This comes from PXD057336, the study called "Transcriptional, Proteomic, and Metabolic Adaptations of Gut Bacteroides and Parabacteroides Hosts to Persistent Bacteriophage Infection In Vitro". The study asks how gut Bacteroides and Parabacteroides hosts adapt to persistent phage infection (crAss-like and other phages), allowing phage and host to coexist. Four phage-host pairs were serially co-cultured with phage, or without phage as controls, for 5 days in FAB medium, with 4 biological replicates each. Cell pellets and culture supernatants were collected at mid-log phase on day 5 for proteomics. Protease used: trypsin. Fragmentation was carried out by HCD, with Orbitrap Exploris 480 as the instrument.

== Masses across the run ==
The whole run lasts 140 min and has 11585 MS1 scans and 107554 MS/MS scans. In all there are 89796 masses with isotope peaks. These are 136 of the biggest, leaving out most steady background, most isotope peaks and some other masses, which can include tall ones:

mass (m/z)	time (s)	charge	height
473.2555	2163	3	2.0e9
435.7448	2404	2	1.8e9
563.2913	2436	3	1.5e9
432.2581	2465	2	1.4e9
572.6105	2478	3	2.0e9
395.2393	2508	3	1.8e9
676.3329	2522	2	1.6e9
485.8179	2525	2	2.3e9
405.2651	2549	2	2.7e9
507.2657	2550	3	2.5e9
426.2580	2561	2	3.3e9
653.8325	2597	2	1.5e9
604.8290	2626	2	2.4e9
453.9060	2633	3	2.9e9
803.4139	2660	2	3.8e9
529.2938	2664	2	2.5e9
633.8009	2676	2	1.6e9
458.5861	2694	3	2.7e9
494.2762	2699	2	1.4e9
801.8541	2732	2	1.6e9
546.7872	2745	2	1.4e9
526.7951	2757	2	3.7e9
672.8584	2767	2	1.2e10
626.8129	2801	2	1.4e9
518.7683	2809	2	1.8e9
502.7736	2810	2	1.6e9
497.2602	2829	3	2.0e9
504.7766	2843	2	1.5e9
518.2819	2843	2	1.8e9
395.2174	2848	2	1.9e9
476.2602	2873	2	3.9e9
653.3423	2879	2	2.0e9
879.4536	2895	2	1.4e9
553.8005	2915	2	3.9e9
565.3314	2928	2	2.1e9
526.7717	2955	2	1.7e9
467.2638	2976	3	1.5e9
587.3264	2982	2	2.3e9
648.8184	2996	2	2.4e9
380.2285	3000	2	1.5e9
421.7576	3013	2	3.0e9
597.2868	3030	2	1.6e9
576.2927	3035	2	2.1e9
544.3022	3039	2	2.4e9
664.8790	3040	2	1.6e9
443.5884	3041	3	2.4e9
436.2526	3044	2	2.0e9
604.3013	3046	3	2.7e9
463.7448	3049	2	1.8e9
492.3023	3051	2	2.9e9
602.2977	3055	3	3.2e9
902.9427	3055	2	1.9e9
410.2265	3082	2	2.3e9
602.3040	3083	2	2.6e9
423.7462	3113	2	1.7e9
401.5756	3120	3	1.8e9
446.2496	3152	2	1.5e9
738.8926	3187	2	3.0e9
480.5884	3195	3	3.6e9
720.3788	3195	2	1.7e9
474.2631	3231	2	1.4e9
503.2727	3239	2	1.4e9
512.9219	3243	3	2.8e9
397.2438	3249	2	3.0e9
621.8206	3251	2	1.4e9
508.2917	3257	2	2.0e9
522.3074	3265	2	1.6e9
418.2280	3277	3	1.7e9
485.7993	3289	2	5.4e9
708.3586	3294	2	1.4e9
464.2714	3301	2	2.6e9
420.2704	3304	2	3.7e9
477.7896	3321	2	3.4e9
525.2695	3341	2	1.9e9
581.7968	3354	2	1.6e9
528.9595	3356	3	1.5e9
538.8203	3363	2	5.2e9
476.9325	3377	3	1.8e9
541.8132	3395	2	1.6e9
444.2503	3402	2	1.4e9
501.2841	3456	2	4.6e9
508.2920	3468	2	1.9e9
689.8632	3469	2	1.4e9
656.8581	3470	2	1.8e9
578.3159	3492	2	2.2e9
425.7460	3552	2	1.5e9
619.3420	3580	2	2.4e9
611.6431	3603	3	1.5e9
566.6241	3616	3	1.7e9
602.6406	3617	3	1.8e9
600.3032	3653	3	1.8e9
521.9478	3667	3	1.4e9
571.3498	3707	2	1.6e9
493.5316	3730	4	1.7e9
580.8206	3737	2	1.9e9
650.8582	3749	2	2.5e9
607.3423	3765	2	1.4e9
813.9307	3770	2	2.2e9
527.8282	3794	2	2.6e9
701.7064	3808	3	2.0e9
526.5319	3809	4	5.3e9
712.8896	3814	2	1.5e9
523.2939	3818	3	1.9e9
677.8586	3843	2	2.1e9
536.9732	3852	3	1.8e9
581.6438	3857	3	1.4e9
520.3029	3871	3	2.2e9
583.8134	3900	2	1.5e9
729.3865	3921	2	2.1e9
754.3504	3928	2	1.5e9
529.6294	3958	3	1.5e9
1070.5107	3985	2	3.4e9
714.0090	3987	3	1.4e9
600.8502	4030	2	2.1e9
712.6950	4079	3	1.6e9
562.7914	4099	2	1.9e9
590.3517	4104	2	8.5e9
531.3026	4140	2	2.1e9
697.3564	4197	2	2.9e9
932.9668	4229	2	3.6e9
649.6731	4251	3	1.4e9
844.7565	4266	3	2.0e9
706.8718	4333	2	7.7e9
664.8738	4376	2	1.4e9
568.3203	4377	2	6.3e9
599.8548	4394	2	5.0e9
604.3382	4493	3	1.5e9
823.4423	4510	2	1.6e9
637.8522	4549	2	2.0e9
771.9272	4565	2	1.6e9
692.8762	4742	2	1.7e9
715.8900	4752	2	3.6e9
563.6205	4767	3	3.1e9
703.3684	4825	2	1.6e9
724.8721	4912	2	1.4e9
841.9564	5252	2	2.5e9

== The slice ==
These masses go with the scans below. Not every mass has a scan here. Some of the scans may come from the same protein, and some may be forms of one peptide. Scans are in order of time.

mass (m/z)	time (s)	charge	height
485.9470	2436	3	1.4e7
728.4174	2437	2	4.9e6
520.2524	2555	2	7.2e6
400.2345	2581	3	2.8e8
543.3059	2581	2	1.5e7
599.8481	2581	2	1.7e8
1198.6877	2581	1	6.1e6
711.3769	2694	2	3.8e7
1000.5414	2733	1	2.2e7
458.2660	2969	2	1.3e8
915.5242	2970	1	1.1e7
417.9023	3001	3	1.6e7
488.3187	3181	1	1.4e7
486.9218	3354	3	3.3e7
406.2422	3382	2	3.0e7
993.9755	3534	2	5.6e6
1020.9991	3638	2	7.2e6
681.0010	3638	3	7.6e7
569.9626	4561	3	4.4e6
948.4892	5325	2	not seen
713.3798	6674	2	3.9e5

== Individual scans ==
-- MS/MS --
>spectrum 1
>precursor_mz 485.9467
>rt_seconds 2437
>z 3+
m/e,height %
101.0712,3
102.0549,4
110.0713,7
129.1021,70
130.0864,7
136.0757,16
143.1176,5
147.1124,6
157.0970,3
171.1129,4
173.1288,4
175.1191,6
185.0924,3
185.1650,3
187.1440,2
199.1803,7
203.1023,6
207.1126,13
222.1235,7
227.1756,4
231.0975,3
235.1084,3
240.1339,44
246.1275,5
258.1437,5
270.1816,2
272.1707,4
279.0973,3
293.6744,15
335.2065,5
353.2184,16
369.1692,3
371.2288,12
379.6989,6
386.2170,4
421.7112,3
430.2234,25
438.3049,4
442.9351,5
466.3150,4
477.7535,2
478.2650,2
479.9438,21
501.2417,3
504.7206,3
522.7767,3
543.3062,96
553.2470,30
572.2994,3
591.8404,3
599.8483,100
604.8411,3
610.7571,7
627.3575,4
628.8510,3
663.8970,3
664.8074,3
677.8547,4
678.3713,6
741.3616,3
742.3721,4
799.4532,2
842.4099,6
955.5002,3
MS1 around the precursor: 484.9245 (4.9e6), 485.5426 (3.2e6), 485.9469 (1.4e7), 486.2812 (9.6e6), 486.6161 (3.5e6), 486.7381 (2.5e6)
Leading candidate: EKIILTGDRPTGR 0.99
What each peak is: a(1) = 102.0549; y(1) = 175.1191; int. II-CO = 199.1803; y(4)-NH3^2 = 207.1126; int. II = 227.1756; b(2)-H2O = 240.1339; b(2) = 258.1437; y(5)^2 = 293.6744; b(3)-H2O = 353.2184; b(3) = 371.2288; y(7)^2 = 379.6989; y(8)-NH3^2 = 421.7112; y(8)^2 = 430.2234; y(12)^3 = 442.9351; prec-H2O^3 = 479.9438; y(10)^2 = 543.3062; y(11)^2 = 599.8483; y(12)^2 = 663.8970; y(7)-NH3 = 741.3616; y(8)-NH3 = 842.4099; y(9)-NH3 = 955.5002

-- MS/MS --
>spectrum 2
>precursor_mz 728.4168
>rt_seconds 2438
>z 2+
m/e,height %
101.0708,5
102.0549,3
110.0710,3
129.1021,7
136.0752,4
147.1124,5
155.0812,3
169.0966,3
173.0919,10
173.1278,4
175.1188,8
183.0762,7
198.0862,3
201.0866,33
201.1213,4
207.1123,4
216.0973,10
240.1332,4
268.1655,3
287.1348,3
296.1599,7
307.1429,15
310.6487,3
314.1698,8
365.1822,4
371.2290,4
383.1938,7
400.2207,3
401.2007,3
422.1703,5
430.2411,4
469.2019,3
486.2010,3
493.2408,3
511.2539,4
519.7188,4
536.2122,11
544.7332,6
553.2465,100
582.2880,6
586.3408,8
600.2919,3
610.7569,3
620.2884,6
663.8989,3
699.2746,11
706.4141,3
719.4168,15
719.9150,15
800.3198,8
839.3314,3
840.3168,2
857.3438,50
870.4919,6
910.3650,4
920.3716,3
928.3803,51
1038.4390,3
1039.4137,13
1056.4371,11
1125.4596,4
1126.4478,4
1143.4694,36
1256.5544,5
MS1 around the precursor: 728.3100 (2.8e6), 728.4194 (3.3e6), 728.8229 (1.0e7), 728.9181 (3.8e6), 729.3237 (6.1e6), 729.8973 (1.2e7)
The same neutral mass as scan 1, at another charge and at about the same time. Recurring here: scan 1's b(3), y(1) and y(12)^2.
Leading candidate: EKIILTGDRPTGR 0.90
What each peak is: a(1) = 102.0549; y(1) = 175.1188; b(2)-H2O = 240.1332; b(3) = 371.2290; y(4) = 430.2411; y(5) = 586.3408; y(12)^2 = 663.8989; prec-H2O^2 = 719.4168; prec-H2O^2+i = 719.9150; b(8) = 870.4919
Probably mixed in: EALSQAGTYNDC[Carbamidomethyl]K (2+, m/z 728.82): y(1) = 147.1124; b(2) = 201.0866; y(2) = 307.1429; b(3) = 314.1698; b(4) = 401.2007; y(3) = 422.1703; y(4) = 536.2122; y(5) = 699.2746; y(6) = 800.3198; y(7) = 857.3438; y(8) = 928.3803; y(9) = 1056.4371; y(10) = 1143.4694; y(11) = 1256.5544

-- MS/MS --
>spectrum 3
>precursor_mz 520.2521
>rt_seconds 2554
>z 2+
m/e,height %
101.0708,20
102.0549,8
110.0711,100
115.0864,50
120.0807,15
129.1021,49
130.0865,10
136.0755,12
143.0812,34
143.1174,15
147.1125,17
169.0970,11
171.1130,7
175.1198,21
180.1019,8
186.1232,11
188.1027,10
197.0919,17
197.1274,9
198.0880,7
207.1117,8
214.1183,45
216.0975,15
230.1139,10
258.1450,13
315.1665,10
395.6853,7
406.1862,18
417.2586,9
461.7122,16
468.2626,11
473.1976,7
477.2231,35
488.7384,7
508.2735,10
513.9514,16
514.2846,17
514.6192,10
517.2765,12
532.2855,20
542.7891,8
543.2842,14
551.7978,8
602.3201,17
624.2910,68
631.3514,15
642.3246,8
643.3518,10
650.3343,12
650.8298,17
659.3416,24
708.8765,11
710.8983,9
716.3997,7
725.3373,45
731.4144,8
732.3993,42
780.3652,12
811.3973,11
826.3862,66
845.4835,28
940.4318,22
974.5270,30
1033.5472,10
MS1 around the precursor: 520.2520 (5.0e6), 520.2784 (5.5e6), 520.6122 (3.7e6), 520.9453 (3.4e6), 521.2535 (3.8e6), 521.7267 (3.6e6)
Leading candidate: VNTTFAAC[Carbamidomethyl]R 0.99
What each peak is: immonium F = 120.0807; y(1) = 175.1198; a(2) = 186.1232; b(2)-NH3 = 197.0919; b(2) = 214.1183; b(3) = 315.1665; y(3) = 406.1862; y(8)-H2O^2 = 461.7122; y(4) = 477.2231; y(5) = 624.2910; y(6) = 725.3373; y(7) = 826.3862; y(8) = 940.4318

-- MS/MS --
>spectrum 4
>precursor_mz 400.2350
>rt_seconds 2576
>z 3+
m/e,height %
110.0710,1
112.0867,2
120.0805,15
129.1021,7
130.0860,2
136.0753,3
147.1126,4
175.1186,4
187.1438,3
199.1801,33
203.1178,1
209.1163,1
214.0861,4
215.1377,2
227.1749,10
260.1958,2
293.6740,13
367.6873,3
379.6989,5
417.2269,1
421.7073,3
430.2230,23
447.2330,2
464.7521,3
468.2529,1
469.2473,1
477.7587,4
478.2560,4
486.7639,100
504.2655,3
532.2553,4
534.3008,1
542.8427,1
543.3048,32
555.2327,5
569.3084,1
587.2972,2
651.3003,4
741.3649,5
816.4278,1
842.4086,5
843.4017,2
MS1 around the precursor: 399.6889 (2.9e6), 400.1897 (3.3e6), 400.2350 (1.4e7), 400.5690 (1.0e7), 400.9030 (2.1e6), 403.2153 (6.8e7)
Against scan 1, this peptide measures about 257.14 Da lighter. Recurring here: that scan's y(1), y(5)^2, y(7)^2, y(8)^2 and y(10)^2.
Leading candidate: IILTGDRPTGR 0.99
What each peak is: immonium R-NH3 = 112.0867; y(1) = 175.1186; int. LT-CO = 187.1438; a(2) = 199.1801; int. LT = 215.1377; b(2) = 227.1749; y(5)^2 = 293.6740; y(7)^2 = 379.6989; y(8)-NH3^2 = 421.7073; y(8)^2 = 430.2230; y(9)-H2O^2 = 477.7587; y(9)-H2O^2+i = 478.2560; y(9)^2 = 486.7639; y(10)-H2O^2 = 534.3008; y(10)^2 = 543.3048; y(5)-NH3 = 569.3084; y(7)-NH3 = 741.3649; y(8)-NH3 = 842.4086

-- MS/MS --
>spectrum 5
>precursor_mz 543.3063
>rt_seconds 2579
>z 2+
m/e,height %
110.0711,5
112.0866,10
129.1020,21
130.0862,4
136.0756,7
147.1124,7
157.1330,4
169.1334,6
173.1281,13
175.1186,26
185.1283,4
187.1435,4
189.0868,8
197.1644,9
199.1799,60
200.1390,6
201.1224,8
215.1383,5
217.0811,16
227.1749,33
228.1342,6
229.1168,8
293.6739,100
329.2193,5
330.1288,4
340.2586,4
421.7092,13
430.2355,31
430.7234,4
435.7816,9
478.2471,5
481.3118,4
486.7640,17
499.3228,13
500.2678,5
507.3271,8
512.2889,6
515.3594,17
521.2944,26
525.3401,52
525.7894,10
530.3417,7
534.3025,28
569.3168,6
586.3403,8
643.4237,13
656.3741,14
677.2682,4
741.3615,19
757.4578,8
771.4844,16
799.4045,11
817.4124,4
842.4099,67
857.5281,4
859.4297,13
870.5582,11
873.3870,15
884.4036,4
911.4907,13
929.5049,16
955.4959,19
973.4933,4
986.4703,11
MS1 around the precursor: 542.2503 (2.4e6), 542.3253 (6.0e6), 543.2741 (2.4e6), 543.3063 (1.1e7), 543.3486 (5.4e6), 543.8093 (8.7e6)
Relative to scan 4, this peptide measures about 113.09 Da lighter. The two peak together, so the shorter may have broken off the longer in the ion source. Recurring here: scan 4's b(2), y(1), y(5)^2 and y(9)^2.
Leading candidate: ILTGDRPTGR 0.98
What each peak is: immonium R-NH3 = 112.0866; y(1) = 175.1186; int. LT-CO = 187.1435; a(2) = 199.1799; int. LT = 215.1383; b(2) = 227.1749; y(5)^2 = 293.6739; y(8)-NH3^2 = 421.7092; y(4) = 430.2355; y(9)-NH3^2 = 478.2471; y(9)^2 = 486.7640; b(5) = 500.2678; prec-H2O^2 = 534.3025; y(5)-NH3 = 569.3168; y(5) = 586.3403; b(6) = 656.3741; y(7)-NH3 = 741.3615; y(8)-NH3 = 842.4099; y(8) = 859.4297; b(9) = 911.4907; y(9)-NH3 = 955.4959

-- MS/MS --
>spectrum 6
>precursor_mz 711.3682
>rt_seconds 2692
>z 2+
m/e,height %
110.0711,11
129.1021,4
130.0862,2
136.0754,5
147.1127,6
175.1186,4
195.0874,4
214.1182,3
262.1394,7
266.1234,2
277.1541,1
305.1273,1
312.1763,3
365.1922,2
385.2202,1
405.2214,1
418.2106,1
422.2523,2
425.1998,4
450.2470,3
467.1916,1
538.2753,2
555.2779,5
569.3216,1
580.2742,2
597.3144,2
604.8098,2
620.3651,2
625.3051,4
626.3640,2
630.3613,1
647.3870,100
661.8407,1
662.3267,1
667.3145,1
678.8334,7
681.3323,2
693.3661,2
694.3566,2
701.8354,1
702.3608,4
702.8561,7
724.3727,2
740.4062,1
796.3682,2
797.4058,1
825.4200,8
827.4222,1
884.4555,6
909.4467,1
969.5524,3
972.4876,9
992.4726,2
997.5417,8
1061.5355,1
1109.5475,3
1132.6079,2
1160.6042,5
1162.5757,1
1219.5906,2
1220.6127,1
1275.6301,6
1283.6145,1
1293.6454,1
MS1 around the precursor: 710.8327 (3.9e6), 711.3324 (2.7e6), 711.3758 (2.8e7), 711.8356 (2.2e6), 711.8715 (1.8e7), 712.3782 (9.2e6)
Leading candidate: RVELQNSGLYDK 0.90
What each peak is: y(1)-H2O = 129.1021; y(1)-NH3 = 130.0862; immonium Y = 136.0754; y(1) = 147.1127; y(2) = 262.1394; b(3) = 385.2202; b(7)-H2O^2 = 405.2214; y(3) = 425.1998; b(5) = 626.3640; prec-H2O^2 = 702.3608; prec-NH3^2 = 702.8561; b(6) = 740.4062; b(7) = 827.4222; b(8) = 884.4555; a(9) = 969.5524; b(9) = 997.5417; a(10) = 1132.6079; b(10) = 1160.6042; b(11) = 1275.6301
Probably mixed in: VNVHFTVSPEHR (2+, m/z 711.37): y(1) = 175.1186; b(2) = 214.1182; y(2) = 312.1763; b(4) = 450.2470; y(4) = 538.2753; b(5) = 597.3144; y(5) = 625.3051; y(6) = 724.3727; y(7) = 825.4200; y(8) = 972.4876; y(9) = 1109.5475

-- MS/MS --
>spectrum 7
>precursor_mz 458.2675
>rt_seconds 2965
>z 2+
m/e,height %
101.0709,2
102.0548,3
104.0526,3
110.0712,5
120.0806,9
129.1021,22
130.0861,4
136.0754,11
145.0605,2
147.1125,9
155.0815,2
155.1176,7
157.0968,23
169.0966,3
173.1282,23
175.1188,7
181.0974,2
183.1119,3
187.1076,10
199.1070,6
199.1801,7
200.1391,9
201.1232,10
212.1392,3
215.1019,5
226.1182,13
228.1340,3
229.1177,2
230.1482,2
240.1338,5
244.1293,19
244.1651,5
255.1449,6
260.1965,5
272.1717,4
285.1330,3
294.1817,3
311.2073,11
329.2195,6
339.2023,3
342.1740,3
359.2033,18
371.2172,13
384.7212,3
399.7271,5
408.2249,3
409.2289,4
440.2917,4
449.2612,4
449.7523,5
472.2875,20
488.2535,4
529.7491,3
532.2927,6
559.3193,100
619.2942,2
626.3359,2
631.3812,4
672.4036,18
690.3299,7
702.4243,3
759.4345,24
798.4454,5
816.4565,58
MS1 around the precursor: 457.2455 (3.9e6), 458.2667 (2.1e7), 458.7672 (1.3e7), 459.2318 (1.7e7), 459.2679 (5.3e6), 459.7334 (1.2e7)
Leading candidate: VGSISISPR 0.95
What each peak is: a(2) = 129.1021; int. GS = 145.0605; b(2) = 157.0968; int. SI-CO = 173.1282; y(1) = 175.1188; int. SI-H2O = 183.1119; int. SI = 201.1232; b(3)-H2O = 226.1182; y(4)-NH3^2 = 228.1340; b(3) = 244.1293; y(2)-NH3 = 255.1449; y(2) = 272.1717; b(4)-H2O = 339.2023; y(3)-NH3 = 342.1740; y(3) = 359.2033; y(7)-H2O^2 = 371.2172; y(8)-H2O^2 = 399.7271; prec-H2O^2 = 449.2612; prec-NH3^2 = 449.7523; y(4) = 472.2875; y(5) = 559.3193; y(6) = 672.4036; y(7) = 759.4345; y(8)-H2O = 798.4454; y(8) = 816.4565

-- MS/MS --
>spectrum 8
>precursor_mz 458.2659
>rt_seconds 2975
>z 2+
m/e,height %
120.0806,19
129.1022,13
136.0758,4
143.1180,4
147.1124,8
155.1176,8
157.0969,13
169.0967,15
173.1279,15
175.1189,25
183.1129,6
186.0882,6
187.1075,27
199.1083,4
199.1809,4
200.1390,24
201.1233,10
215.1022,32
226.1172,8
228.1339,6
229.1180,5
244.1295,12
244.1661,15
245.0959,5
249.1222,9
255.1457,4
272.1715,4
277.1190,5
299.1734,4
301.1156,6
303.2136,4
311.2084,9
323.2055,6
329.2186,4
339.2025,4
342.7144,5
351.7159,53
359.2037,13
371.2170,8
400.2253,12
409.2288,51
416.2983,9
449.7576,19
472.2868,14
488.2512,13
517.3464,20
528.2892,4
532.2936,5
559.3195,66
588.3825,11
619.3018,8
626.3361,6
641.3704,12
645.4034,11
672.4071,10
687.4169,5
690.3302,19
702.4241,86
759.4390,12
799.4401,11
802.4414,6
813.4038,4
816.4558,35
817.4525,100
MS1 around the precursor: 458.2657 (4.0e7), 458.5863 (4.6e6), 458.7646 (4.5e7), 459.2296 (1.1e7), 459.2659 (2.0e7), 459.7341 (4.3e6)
The same precursor as scan 7 and at about the same time. The peaks in common include scan 7's y(1), y(2), y(3), y(4), y(5), y(6), y(7) and y(8).
Leading candidate: VGSISISPR 0.95
What each peak is: a(2) = 129.1022; b(2) = 157.0969; y(1) = 175.1189; b(3)-H2O = 226.1172; y(4)-NH3^2 = 228.1339; b(3) = 244.1295; y(2)-NH3 = 255.1457; y(2) = 272.1715; b(4)-H2O = 339.2025; y(3) = 359.2037; y(7)-H2O^2 = 371.2170; prec-NH3^2 = 449.7576; y(4) = 472.2868; y(5) = 559.3195; y(6) = 672.4071; y(7) = 759.4390; y(8) = 816.4558

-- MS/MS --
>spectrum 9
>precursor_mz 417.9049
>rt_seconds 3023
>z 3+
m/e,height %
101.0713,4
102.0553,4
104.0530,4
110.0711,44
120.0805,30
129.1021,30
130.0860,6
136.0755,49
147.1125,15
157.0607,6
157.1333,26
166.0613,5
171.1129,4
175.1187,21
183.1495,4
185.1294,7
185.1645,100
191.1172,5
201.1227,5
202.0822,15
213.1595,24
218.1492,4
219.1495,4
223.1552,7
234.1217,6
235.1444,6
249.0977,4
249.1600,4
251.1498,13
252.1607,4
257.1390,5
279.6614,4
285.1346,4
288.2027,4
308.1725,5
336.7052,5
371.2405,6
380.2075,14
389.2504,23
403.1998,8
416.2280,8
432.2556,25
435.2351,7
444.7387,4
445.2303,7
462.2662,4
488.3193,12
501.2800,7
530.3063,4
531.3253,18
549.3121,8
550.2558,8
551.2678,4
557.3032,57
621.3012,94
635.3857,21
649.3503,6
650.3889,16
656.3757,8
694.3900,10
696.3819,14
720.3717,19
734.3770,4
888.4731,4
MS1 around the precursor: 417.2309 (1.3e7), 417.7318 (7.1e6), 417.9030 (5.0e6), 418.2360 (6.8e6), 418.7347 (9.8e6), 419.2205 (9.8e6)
Leading candidate: LHIGHYVGSLR 0.99
What each peak is: immonium H = 110.0711; immonium Y = 136.0755; y(1) = 175.1187; a(2) = 223.1552; b(2) = 251.1498; b(5)^2 = 279.6614; y(2) = 288.2027; int. HIG = 308.1725; y(10)^3 = 380.2075; y(7)^2 = 416.2280; y(4) = 432.2556; y(8)^2 = 444.7387; int. HIGH = 445.2303; y(9)^2 = 501.2800; y(5) = 531.3253; y(6) = 694.3900; y(8) = 888.4731

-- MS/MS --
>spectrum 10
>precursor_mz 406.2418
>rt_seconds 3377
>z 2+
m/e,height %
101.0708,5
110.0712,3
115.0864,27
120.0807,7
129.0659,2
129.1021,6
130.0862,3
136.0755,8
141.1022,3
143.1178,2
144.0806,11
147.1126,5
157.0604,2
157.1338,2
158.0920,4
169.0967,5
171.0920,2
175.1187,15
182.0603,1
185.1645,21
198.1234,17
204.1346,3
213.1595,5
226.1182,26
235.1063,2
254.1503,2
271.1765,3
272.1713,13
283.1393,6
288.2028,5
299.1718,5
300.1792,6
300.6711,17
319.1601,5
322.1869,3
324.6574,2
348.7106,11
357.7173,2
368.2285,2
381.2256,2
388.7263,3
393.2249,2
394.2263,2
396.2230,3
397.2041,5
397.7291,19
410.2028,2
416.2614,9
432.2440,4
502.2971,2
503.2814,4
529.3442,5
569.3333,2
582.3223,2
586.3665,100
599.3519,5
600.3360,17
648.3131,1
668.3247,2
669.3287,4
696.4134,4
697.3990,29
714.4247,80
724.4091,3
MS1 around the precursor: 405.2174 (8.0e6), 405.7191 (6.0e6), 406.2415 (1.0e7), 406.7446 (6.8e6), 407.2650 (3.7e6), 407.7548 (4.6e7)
Leading candidate: NAPIQIR 0.75
What each peak is: immonium Q = 101.0708; a(2) = 158.0920; y(1) = 175.1187; y(2)-NH3 = 271.1765; b(3) = 283.1393; y(2) = 288.2028; a(4) = 368.2285; b(4) = 396.2230; prec-NH3^2 = 397.7291; y(3) = 416.2614; y(4) = 529.3442

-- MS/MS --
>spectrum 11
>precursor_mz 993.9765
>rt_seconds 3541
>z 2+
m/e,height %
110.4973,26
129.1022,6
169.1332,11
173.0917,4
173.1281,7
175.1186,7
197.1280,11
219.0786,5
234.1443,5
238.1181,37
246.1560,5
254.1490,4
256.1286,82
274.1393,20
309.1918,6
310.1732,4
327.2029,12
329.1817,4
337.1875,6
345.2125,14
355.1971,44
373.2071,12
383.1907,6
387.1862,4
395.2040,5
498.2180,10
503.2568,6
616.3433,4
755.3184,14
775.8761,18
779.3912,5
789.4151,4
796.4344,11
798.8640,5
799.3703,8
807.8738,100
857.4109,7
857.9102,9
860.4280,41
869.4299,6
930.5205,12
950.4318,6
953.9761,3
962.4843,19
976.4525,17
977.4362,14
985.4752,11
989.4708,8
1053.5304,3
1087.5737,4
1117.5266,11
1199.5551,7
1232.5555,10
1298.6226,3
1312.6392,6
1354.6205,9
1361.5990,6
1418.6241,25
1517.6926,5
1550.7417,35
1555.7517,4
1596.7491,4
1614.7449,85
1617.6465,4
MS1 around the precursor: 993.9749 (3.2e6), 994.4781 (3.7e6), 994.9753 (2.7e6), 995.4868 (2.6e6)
Leading candidate: ATTVPVGEDQEPM[Oxidation]LEQAR 0.99
What each peak is: int. VP-CO = 169.1332; b(2) = 173.0917; y(1) = 175.1186; int. VP = 197.1280; y(2) = 246.1560; int. PVG = 254.1490; b(3)-H2O = 256.1286; b(3) = 274.1393; a(4) = 345.2125; b(4)-H2O = 355.1971; b(4) = 373.2071; int. PVGE = 383.1907; int. PVGED = 498.2180; y(4) = 503.2568; y(5) = 616.3433; y(14)-CH4SO^2 = 775.8761; y(7)-CH4SO = 796.4344; y(14)-H2O^2 = 798.8640; y(14)-H2O^2+i = 799.3703; y(14)^2 = 807.8738; y(15)^2 = 857.4109; y(15)^2+i = 857.9102; y(7) = 860.4280; y(8) = 989.4708; y(9)-CH4SO = 1053.5304; y(9) = 1117.5266; y(10) = 1232.5555; y(12)-CH4SO = 1354.6205; y(11) = 1361.5990; y(12) = 1418.6241; y(13) = 1517.6926; y(14)-CH4SO = 1550.7417; y(14) = 1614.7449

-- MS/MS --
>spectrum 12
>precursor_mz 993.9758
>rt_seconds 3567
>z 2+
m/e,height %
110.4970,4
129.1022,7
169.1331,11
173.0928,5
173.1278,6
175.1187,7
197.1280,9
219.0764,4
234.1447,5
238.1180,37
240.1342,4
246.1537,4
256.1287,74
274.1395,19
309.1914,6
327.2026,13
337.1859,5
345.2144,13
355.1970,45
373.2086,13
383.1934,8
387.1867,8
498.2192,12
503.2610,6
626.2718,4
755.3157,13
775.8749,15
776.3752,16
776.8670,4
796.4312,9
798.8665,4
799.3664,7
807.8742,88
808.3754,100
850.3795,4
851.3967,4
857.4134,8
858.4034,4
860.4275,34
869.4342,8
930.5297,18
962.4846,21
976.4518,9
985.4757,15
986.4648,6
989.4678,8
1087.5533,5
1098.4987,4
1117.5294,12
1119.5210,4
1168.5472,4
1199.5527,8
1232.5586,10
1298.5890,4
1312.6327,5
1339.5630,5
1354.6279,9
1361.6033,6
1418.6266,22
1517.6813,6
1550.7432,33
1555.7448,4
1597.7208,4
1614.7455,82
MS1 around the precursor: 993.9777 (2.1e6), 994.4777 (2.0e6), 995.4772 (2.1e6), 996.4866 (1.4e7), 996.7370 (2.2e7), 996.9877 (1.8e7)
Same precursor as scan 11 and at about the same time. Shared peaks include scan 11's y(9), y(10), y(11), y(12), y(13), y(14), y(14)^2 and y(15)^2.
Leading candidate: ATTVPVGEDQEPM[Oxidation]LEQAR 0.99
What each peak is: int. VP-CO = 169.1331; b(2) = 173.0928; y(1) = 175.1187; int. VP = 197.1280; y(2) = 246.1537; b(3)-H2O = 256.1287; b(3) = 274.1395; a(4) = 345.2144; b(4)-H2O = 355.1970; b(4) = 373.2086; int. PVGE = 383.1934; int. PVGED = 498.2192; y(4) = 503.2610; y(14)-CH4SO^2 = 775.8749; y(14)-CH4SO^2+i = 776.3752; y(7)-CH4SO = 796.4312; y(14)-H2O^2 = 798.8665; y(14)-NH3^2 = 799.3664; y(14)^2 = 807.8742; y(14)^2+i = 808.3754; y(15)^2 = 857.4134; y(7) = 860.4275; prec-NH3^2 = 985.4757; y(8) = 989.4678; y(9) = 1117.5294; y(10) = 1232.5586; y(12)-CH4SO = 1354.6279; y(11) = 1361.6033; y(12) = 1418.6266; y(13) = 1517.6813; y(14)-CH4SO = 1550.7432; y(14)-NH3 = 1597.7208; y(14) = 1614.7455

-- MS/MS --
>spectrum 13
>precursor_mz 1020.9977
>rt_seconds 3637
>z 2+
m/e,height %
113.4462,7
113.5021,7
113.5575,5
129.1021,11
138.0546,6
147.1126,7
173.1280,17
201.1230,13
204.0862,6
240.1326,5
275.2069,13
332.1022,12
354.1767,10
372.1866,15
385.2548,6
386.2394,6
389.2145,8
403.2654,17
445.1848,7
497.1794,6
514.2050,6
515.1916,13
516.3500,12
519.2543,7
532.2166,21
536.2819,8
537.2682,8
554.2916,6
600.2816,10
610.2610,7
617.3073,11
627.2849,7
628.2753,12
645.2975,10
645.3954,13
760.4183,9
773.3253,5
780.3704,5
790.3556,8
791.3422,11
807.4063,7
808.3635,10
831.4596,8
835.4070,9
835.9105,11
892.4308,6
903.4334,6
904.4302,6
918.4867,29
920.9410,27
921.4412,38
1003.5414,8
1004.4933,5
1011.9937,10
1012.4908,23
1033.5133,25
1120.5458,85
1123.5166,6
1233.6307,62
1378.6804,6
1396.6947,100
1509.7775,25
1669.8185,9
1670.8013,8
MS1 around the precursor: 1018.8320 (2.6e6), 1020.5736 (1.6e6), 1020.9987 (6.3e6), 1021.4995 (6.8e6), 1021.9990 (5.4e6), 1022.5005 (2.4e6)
Leading candidate: SLGNC[Carbamidomethyl]IYLSDSADEIQKK 0.99
What each peak is: y(1)-H2O = 129.1021; y(1) = 147.1126; a(2) = 173.1280; b(2) = 201.1230; b(3)-H2O = 240.1326; y(2) = 275.2069; int. GNC[Carbamidomethyl] = 332.1022; b(4)-H2O = 354.1767; b(4) = 372.1866; y(3)-H2O = 385.2548; y(3)-NH3 = 386.2394; y(3) = 403.2654; int. LGNC[Carbamidomethyl] = 445.1848; b(5)-H2O = 514.2050; b(5)-NH3 = 515.1916; y(4) = 516.3500; b(5) = 532.2166; a(6) = 617.3073; b(6)-H2O = 627.2849; b(6)-NH3 = 628.2753; b(6) = 645.2975; y(5) = 645.3954; y(6) = 760.4183; a(7) = 780.3704; b(7)-H2O = 790.3556; b(7)-NH3 = 791.3422; b(7) = 808.3635; y(7) = 831.4596; y(14)^2 = 835.4070; y(14)^2+i = 835.9105; y(15)^2 = 892.4308; b(8)-H2O = 903.4334; b(8)-NH3 = 904.4302; y(8) = 918.4867; y(16)^2 = 920.9410; b(8) = 921.4412; prec-H2O^2 = 1011.9937; prec-NH3^2 = 1012.4908; y(9) = 1033.5133; y(10) = 1120.5458; b(10) = 1123.5166; y(11) = 1233.6307; y(12)-H2O = 1378.6804; y(12) = 1396.6947; y(13) = 1509.7775; y(14) = 1669.8185

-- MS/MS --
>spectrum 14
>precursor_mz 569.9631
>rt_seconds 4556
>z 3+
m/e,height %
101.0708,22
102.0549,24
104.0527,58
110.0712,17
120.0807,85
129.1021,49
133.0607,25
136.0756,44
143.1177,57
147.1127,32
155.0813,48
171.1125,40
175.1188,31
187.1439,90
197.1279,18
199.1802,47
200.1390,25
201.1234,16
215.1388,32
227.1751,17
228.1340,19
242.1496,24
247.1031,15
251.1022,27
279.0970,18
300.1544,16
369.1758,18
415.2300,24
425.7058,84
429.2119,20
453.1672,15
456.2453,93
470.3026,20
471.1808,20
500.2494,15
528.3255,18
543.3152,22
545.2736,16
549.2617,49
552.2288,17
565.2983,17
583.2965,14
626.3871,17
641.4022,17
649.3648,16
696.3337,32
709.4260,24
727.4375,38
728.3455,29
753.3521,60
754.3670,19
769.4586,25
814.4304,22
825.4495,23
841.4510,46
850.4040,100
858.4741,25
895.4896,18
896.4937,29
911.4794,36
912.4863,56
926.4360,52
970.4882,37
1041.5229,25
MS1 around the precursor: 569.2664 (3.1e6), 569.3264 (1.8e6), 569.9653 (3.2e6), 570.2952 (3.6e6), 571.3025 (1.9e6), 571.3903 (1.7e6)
Leading candidate: KDIIGVTMPGFGTTDR 0.75; or KDILGVTMPGFGTTDR 0.25
These differ only by I and L, which have the same mass.
What each peak is for the first candidate: immonium M = 104.0527; immonium F = 120.0807; y(1) = 175.1188; y(8)^2 = 425.7058; y(5) = 549.2617; b(6) = 626.3871; y(6) = 696.3337; b(7)-H2O = 709.4260; b(7) = 727.4375; y(7) = 753.3521; b(8)-NH3 = 841.4510; y(8) = 850.4040; b(8) = 858.4741
Probably mixed in: VAELYAAFEK (2+, m/z 570.80): y(1) = 147.1127; b(2) = 171.1125; b(3) = 300.1544; y(5) = 565.2983; y(8) = 970.4882; y(9) = 1041.5229

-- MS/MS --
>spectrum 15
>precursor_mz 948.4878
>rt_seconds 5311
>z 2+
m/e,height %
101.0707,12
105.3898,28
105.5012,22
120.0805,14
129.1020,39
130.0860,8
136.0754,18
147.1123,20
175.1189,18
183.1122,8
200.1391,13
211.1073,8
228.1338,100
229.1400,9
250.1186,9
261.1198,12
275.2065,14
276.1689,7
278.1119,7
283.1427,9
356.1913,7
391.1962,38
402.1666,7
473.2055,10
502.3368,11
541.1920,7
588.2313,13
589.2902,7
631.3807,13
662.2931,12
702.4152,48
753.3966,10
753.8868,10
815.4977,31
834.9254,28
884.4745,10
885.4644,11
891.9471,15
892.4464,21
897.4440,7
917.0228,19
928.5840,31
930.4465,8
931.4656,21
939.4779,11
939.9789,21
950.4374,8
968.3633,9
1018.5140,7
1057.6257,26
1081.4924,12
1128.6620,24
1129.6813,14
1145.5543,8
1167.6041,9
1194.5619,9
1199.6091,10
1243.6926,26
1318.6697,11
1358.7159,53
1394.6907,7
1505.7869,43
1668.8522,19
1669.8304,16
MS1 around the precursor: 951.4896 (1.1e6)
Leading candidate: INYFDDAELIAEQVKK 0.99
What each peak is: immonium Q = 101.0707; immonium F = 120.0805; y(1)-H2O = 129.1020; y(1)-NH3 = 130.0860; immonium Y = 136.0754; y(1) = 147.1123; a(2) = 200.1391; b(2)-NH3 = 211.1073; b(2) = 228.1338; int. NY-CO = 250.1186; y(2) = 275.2065; int. NY = 278.1119; b(3) = 391.1962; y(4) = 502.3368; int. YFDD = 541.1920; y(5) = 631.3807; y(6) = 702.4152; y(13)^2 = 753.3966; y(7) = 815.4977; y(14)^2 = 834.9254; y(15)^2 = 891.9471; y(15)^2+i = 892.4464; y(8) = 928.5840; prec-H2O^2 = 939.4779; prec-NH3^2 = 939.9789; y(9) = 1057.6257; b(9) = 1081.4924; y(10) = 1128.6620; b(10) = 1194.5619; y(11) = 1243.6926; y(12) = 1358.7159; y(13) = 1505.7869; y(14) = 1668.8522

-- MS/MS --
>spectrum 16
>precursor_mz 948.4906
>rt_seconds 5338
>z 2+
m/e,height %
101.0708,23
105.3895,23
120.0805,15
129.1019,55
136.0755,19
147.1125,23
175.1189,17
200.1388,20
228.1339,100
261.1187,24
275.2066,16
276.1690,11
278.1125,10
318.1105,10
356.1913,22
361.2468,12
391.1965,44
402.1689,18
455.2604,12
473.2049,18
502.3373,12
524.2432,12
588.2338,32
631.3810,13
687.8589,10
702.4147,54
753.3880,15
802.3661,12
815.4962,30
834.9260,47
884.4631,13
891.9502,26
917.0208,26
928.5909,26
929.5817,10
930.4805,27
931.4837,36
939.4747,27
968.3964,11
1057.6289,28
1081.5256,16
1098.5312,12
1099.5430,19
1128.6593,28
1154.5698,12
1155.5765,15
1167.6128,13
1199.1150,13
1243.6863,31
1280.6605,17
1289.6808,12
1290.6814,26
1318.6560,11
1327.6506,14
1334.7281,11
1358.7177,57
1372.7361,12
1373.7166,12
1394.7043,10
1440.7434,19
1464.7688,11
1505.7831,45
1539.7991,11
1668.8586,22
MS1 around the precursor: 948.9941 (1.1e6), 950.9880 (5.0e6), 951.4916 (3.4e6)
The same precursor as scan 15 and at about the same time. Shared peaks include scan 15's y(10), y(11), y(12), y(13), y(13)^2, y(14), y(14)^2 and y(15)^2.
Leading candidate: INYFDDAELIAEQVKK 0.99
What each peak is: immonium Q = 101.0708; immonium F = 120.0805; y(1)-H2O = 129.1019; immonium Y = 136.0755; y(1) = 147.1125; a(2) = 200.1388; b(2) = 228.1339; y(2) = 275.2066; int. NY = 278.1125; b(3) = 391.1965; y(4) = 502.3373; y(5) = 631.3810; y(6) = 702.4147; y(13)^2 = 753.3880; y(7) = 815.4962; y(14)^2 = 834.9260; y(15)^2 = 891.9502; y(8) = 928.5909; prec-H2O^2 = 939.4747; b(8) = 968.3964; y(9) = 1057.6289; y(10) = 1128.6593; y(11) = 1243.6863; y(12) = 1358.7177; y(13) = 1505.7831; y(14) = 1668.8586

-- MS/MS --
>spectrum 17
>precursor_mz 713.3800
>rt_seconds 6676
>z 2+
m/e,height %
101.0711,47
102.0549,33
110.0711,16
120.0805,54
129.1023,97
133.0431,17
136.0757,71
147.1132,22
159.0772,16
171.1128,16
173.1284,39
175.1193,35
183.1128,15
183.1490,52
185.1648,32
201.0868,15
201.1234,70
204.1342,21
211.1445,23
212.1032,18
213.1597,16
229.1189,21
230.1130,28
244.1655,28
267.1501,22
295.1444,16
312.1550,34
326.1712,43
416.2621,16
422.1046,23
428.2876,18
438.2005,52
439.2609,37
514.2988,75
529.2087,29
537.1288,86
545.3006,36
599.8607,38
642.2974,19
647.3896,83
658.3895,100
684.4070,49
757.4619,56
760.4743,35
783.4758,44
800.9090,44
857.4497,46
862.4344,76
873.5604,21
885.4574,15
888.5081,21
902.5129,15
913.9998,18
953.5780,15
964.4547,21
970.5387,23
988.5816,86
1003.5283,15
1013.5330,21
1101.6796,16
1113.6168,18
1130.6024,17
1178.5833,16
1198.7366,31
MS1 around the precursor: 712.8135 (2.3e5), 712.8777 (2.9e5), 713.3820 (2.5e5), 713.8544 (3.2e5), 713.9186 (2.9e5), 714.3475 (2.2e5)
Leading candidate: none found
Part of the spectrum fits: EVPIDIIPLYVR (2+, m/z 713.92): y(1) = 175.1193; b(2) = 229.1189; b(3) = 326.1712; y(5) = 647.3896; y(6) = 760.4743; y(7) = 873.5604; y(8) = 988.5816

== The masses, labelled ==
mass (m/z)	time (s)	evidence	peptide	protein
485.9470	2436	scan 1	EKIILTGDRPTGR	trpS2
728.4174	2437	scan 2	EKIILTGDRPTGR	trpS2
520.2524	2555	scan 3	VNTTFAAC[Carbamidomethyl]R	nadE
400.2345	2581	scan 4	IILTGDRPTGR	trpS2
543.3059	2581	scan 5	ILTGDRPTGR	trpS2
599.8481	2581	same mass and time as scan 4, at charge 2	IILTGDRPTGR	trpS2
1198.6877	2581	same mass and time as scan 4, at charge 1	IILTGDRPTGR	trpS2
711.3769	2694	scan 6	RVELQNSGLYDK	trpS2
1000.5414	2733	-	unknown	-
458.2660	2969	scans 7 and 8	VGSISISPR	nadE
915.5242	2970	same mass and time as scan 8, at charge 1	VGSISISPR	nadE
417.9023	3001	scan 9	LHIGHYVGSLR	trpS2
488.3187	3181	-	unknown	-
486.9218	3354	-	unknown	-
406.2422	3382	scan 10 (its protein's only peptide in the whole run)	NAPIQIR (uncertain)	Glycoside hydrolase family 127 protein (A0A6A2RT23), if the peptide is right (rests on one peptide)
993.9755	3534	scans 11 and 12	ATTVPVGEDQEPM[Oxidation]LEQAR	trpS2
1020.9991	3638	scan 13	SLGNC[Carbamidomethyl]IYLSDSADEIQKK	trpS2
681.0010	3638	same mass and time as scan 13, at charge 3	SLGNC[Carbamidomethyl]IYLSDSADEIQKK	trpS2
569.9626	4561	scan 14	KDIIGVTMPGFGTTDR (I or L uncertain)	nadE
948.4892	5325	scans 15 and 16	INYFDDAELIAEQVKK	a variant or close relative of trpS2
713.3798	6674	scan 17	unknown	-

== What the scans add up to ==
- Scans 1, 2, 4, 5, 6, 9, 11, 12, 13, 15 and 16: 8 peptides of Tryptophan--tRNA ligase (trpS2, A0A6N2XF02, Bacteroides intestinalis) or of its close relatives.
- Scans 3, 7, 8 and 14: 3 peptides of Glutamine-dependent NAD(+) synthetase (nadE, A0A6N2SQT5, Bacteroides intestinalis). These scans cover residues 277-285, 380-395 and 612-620 of its 641 residues.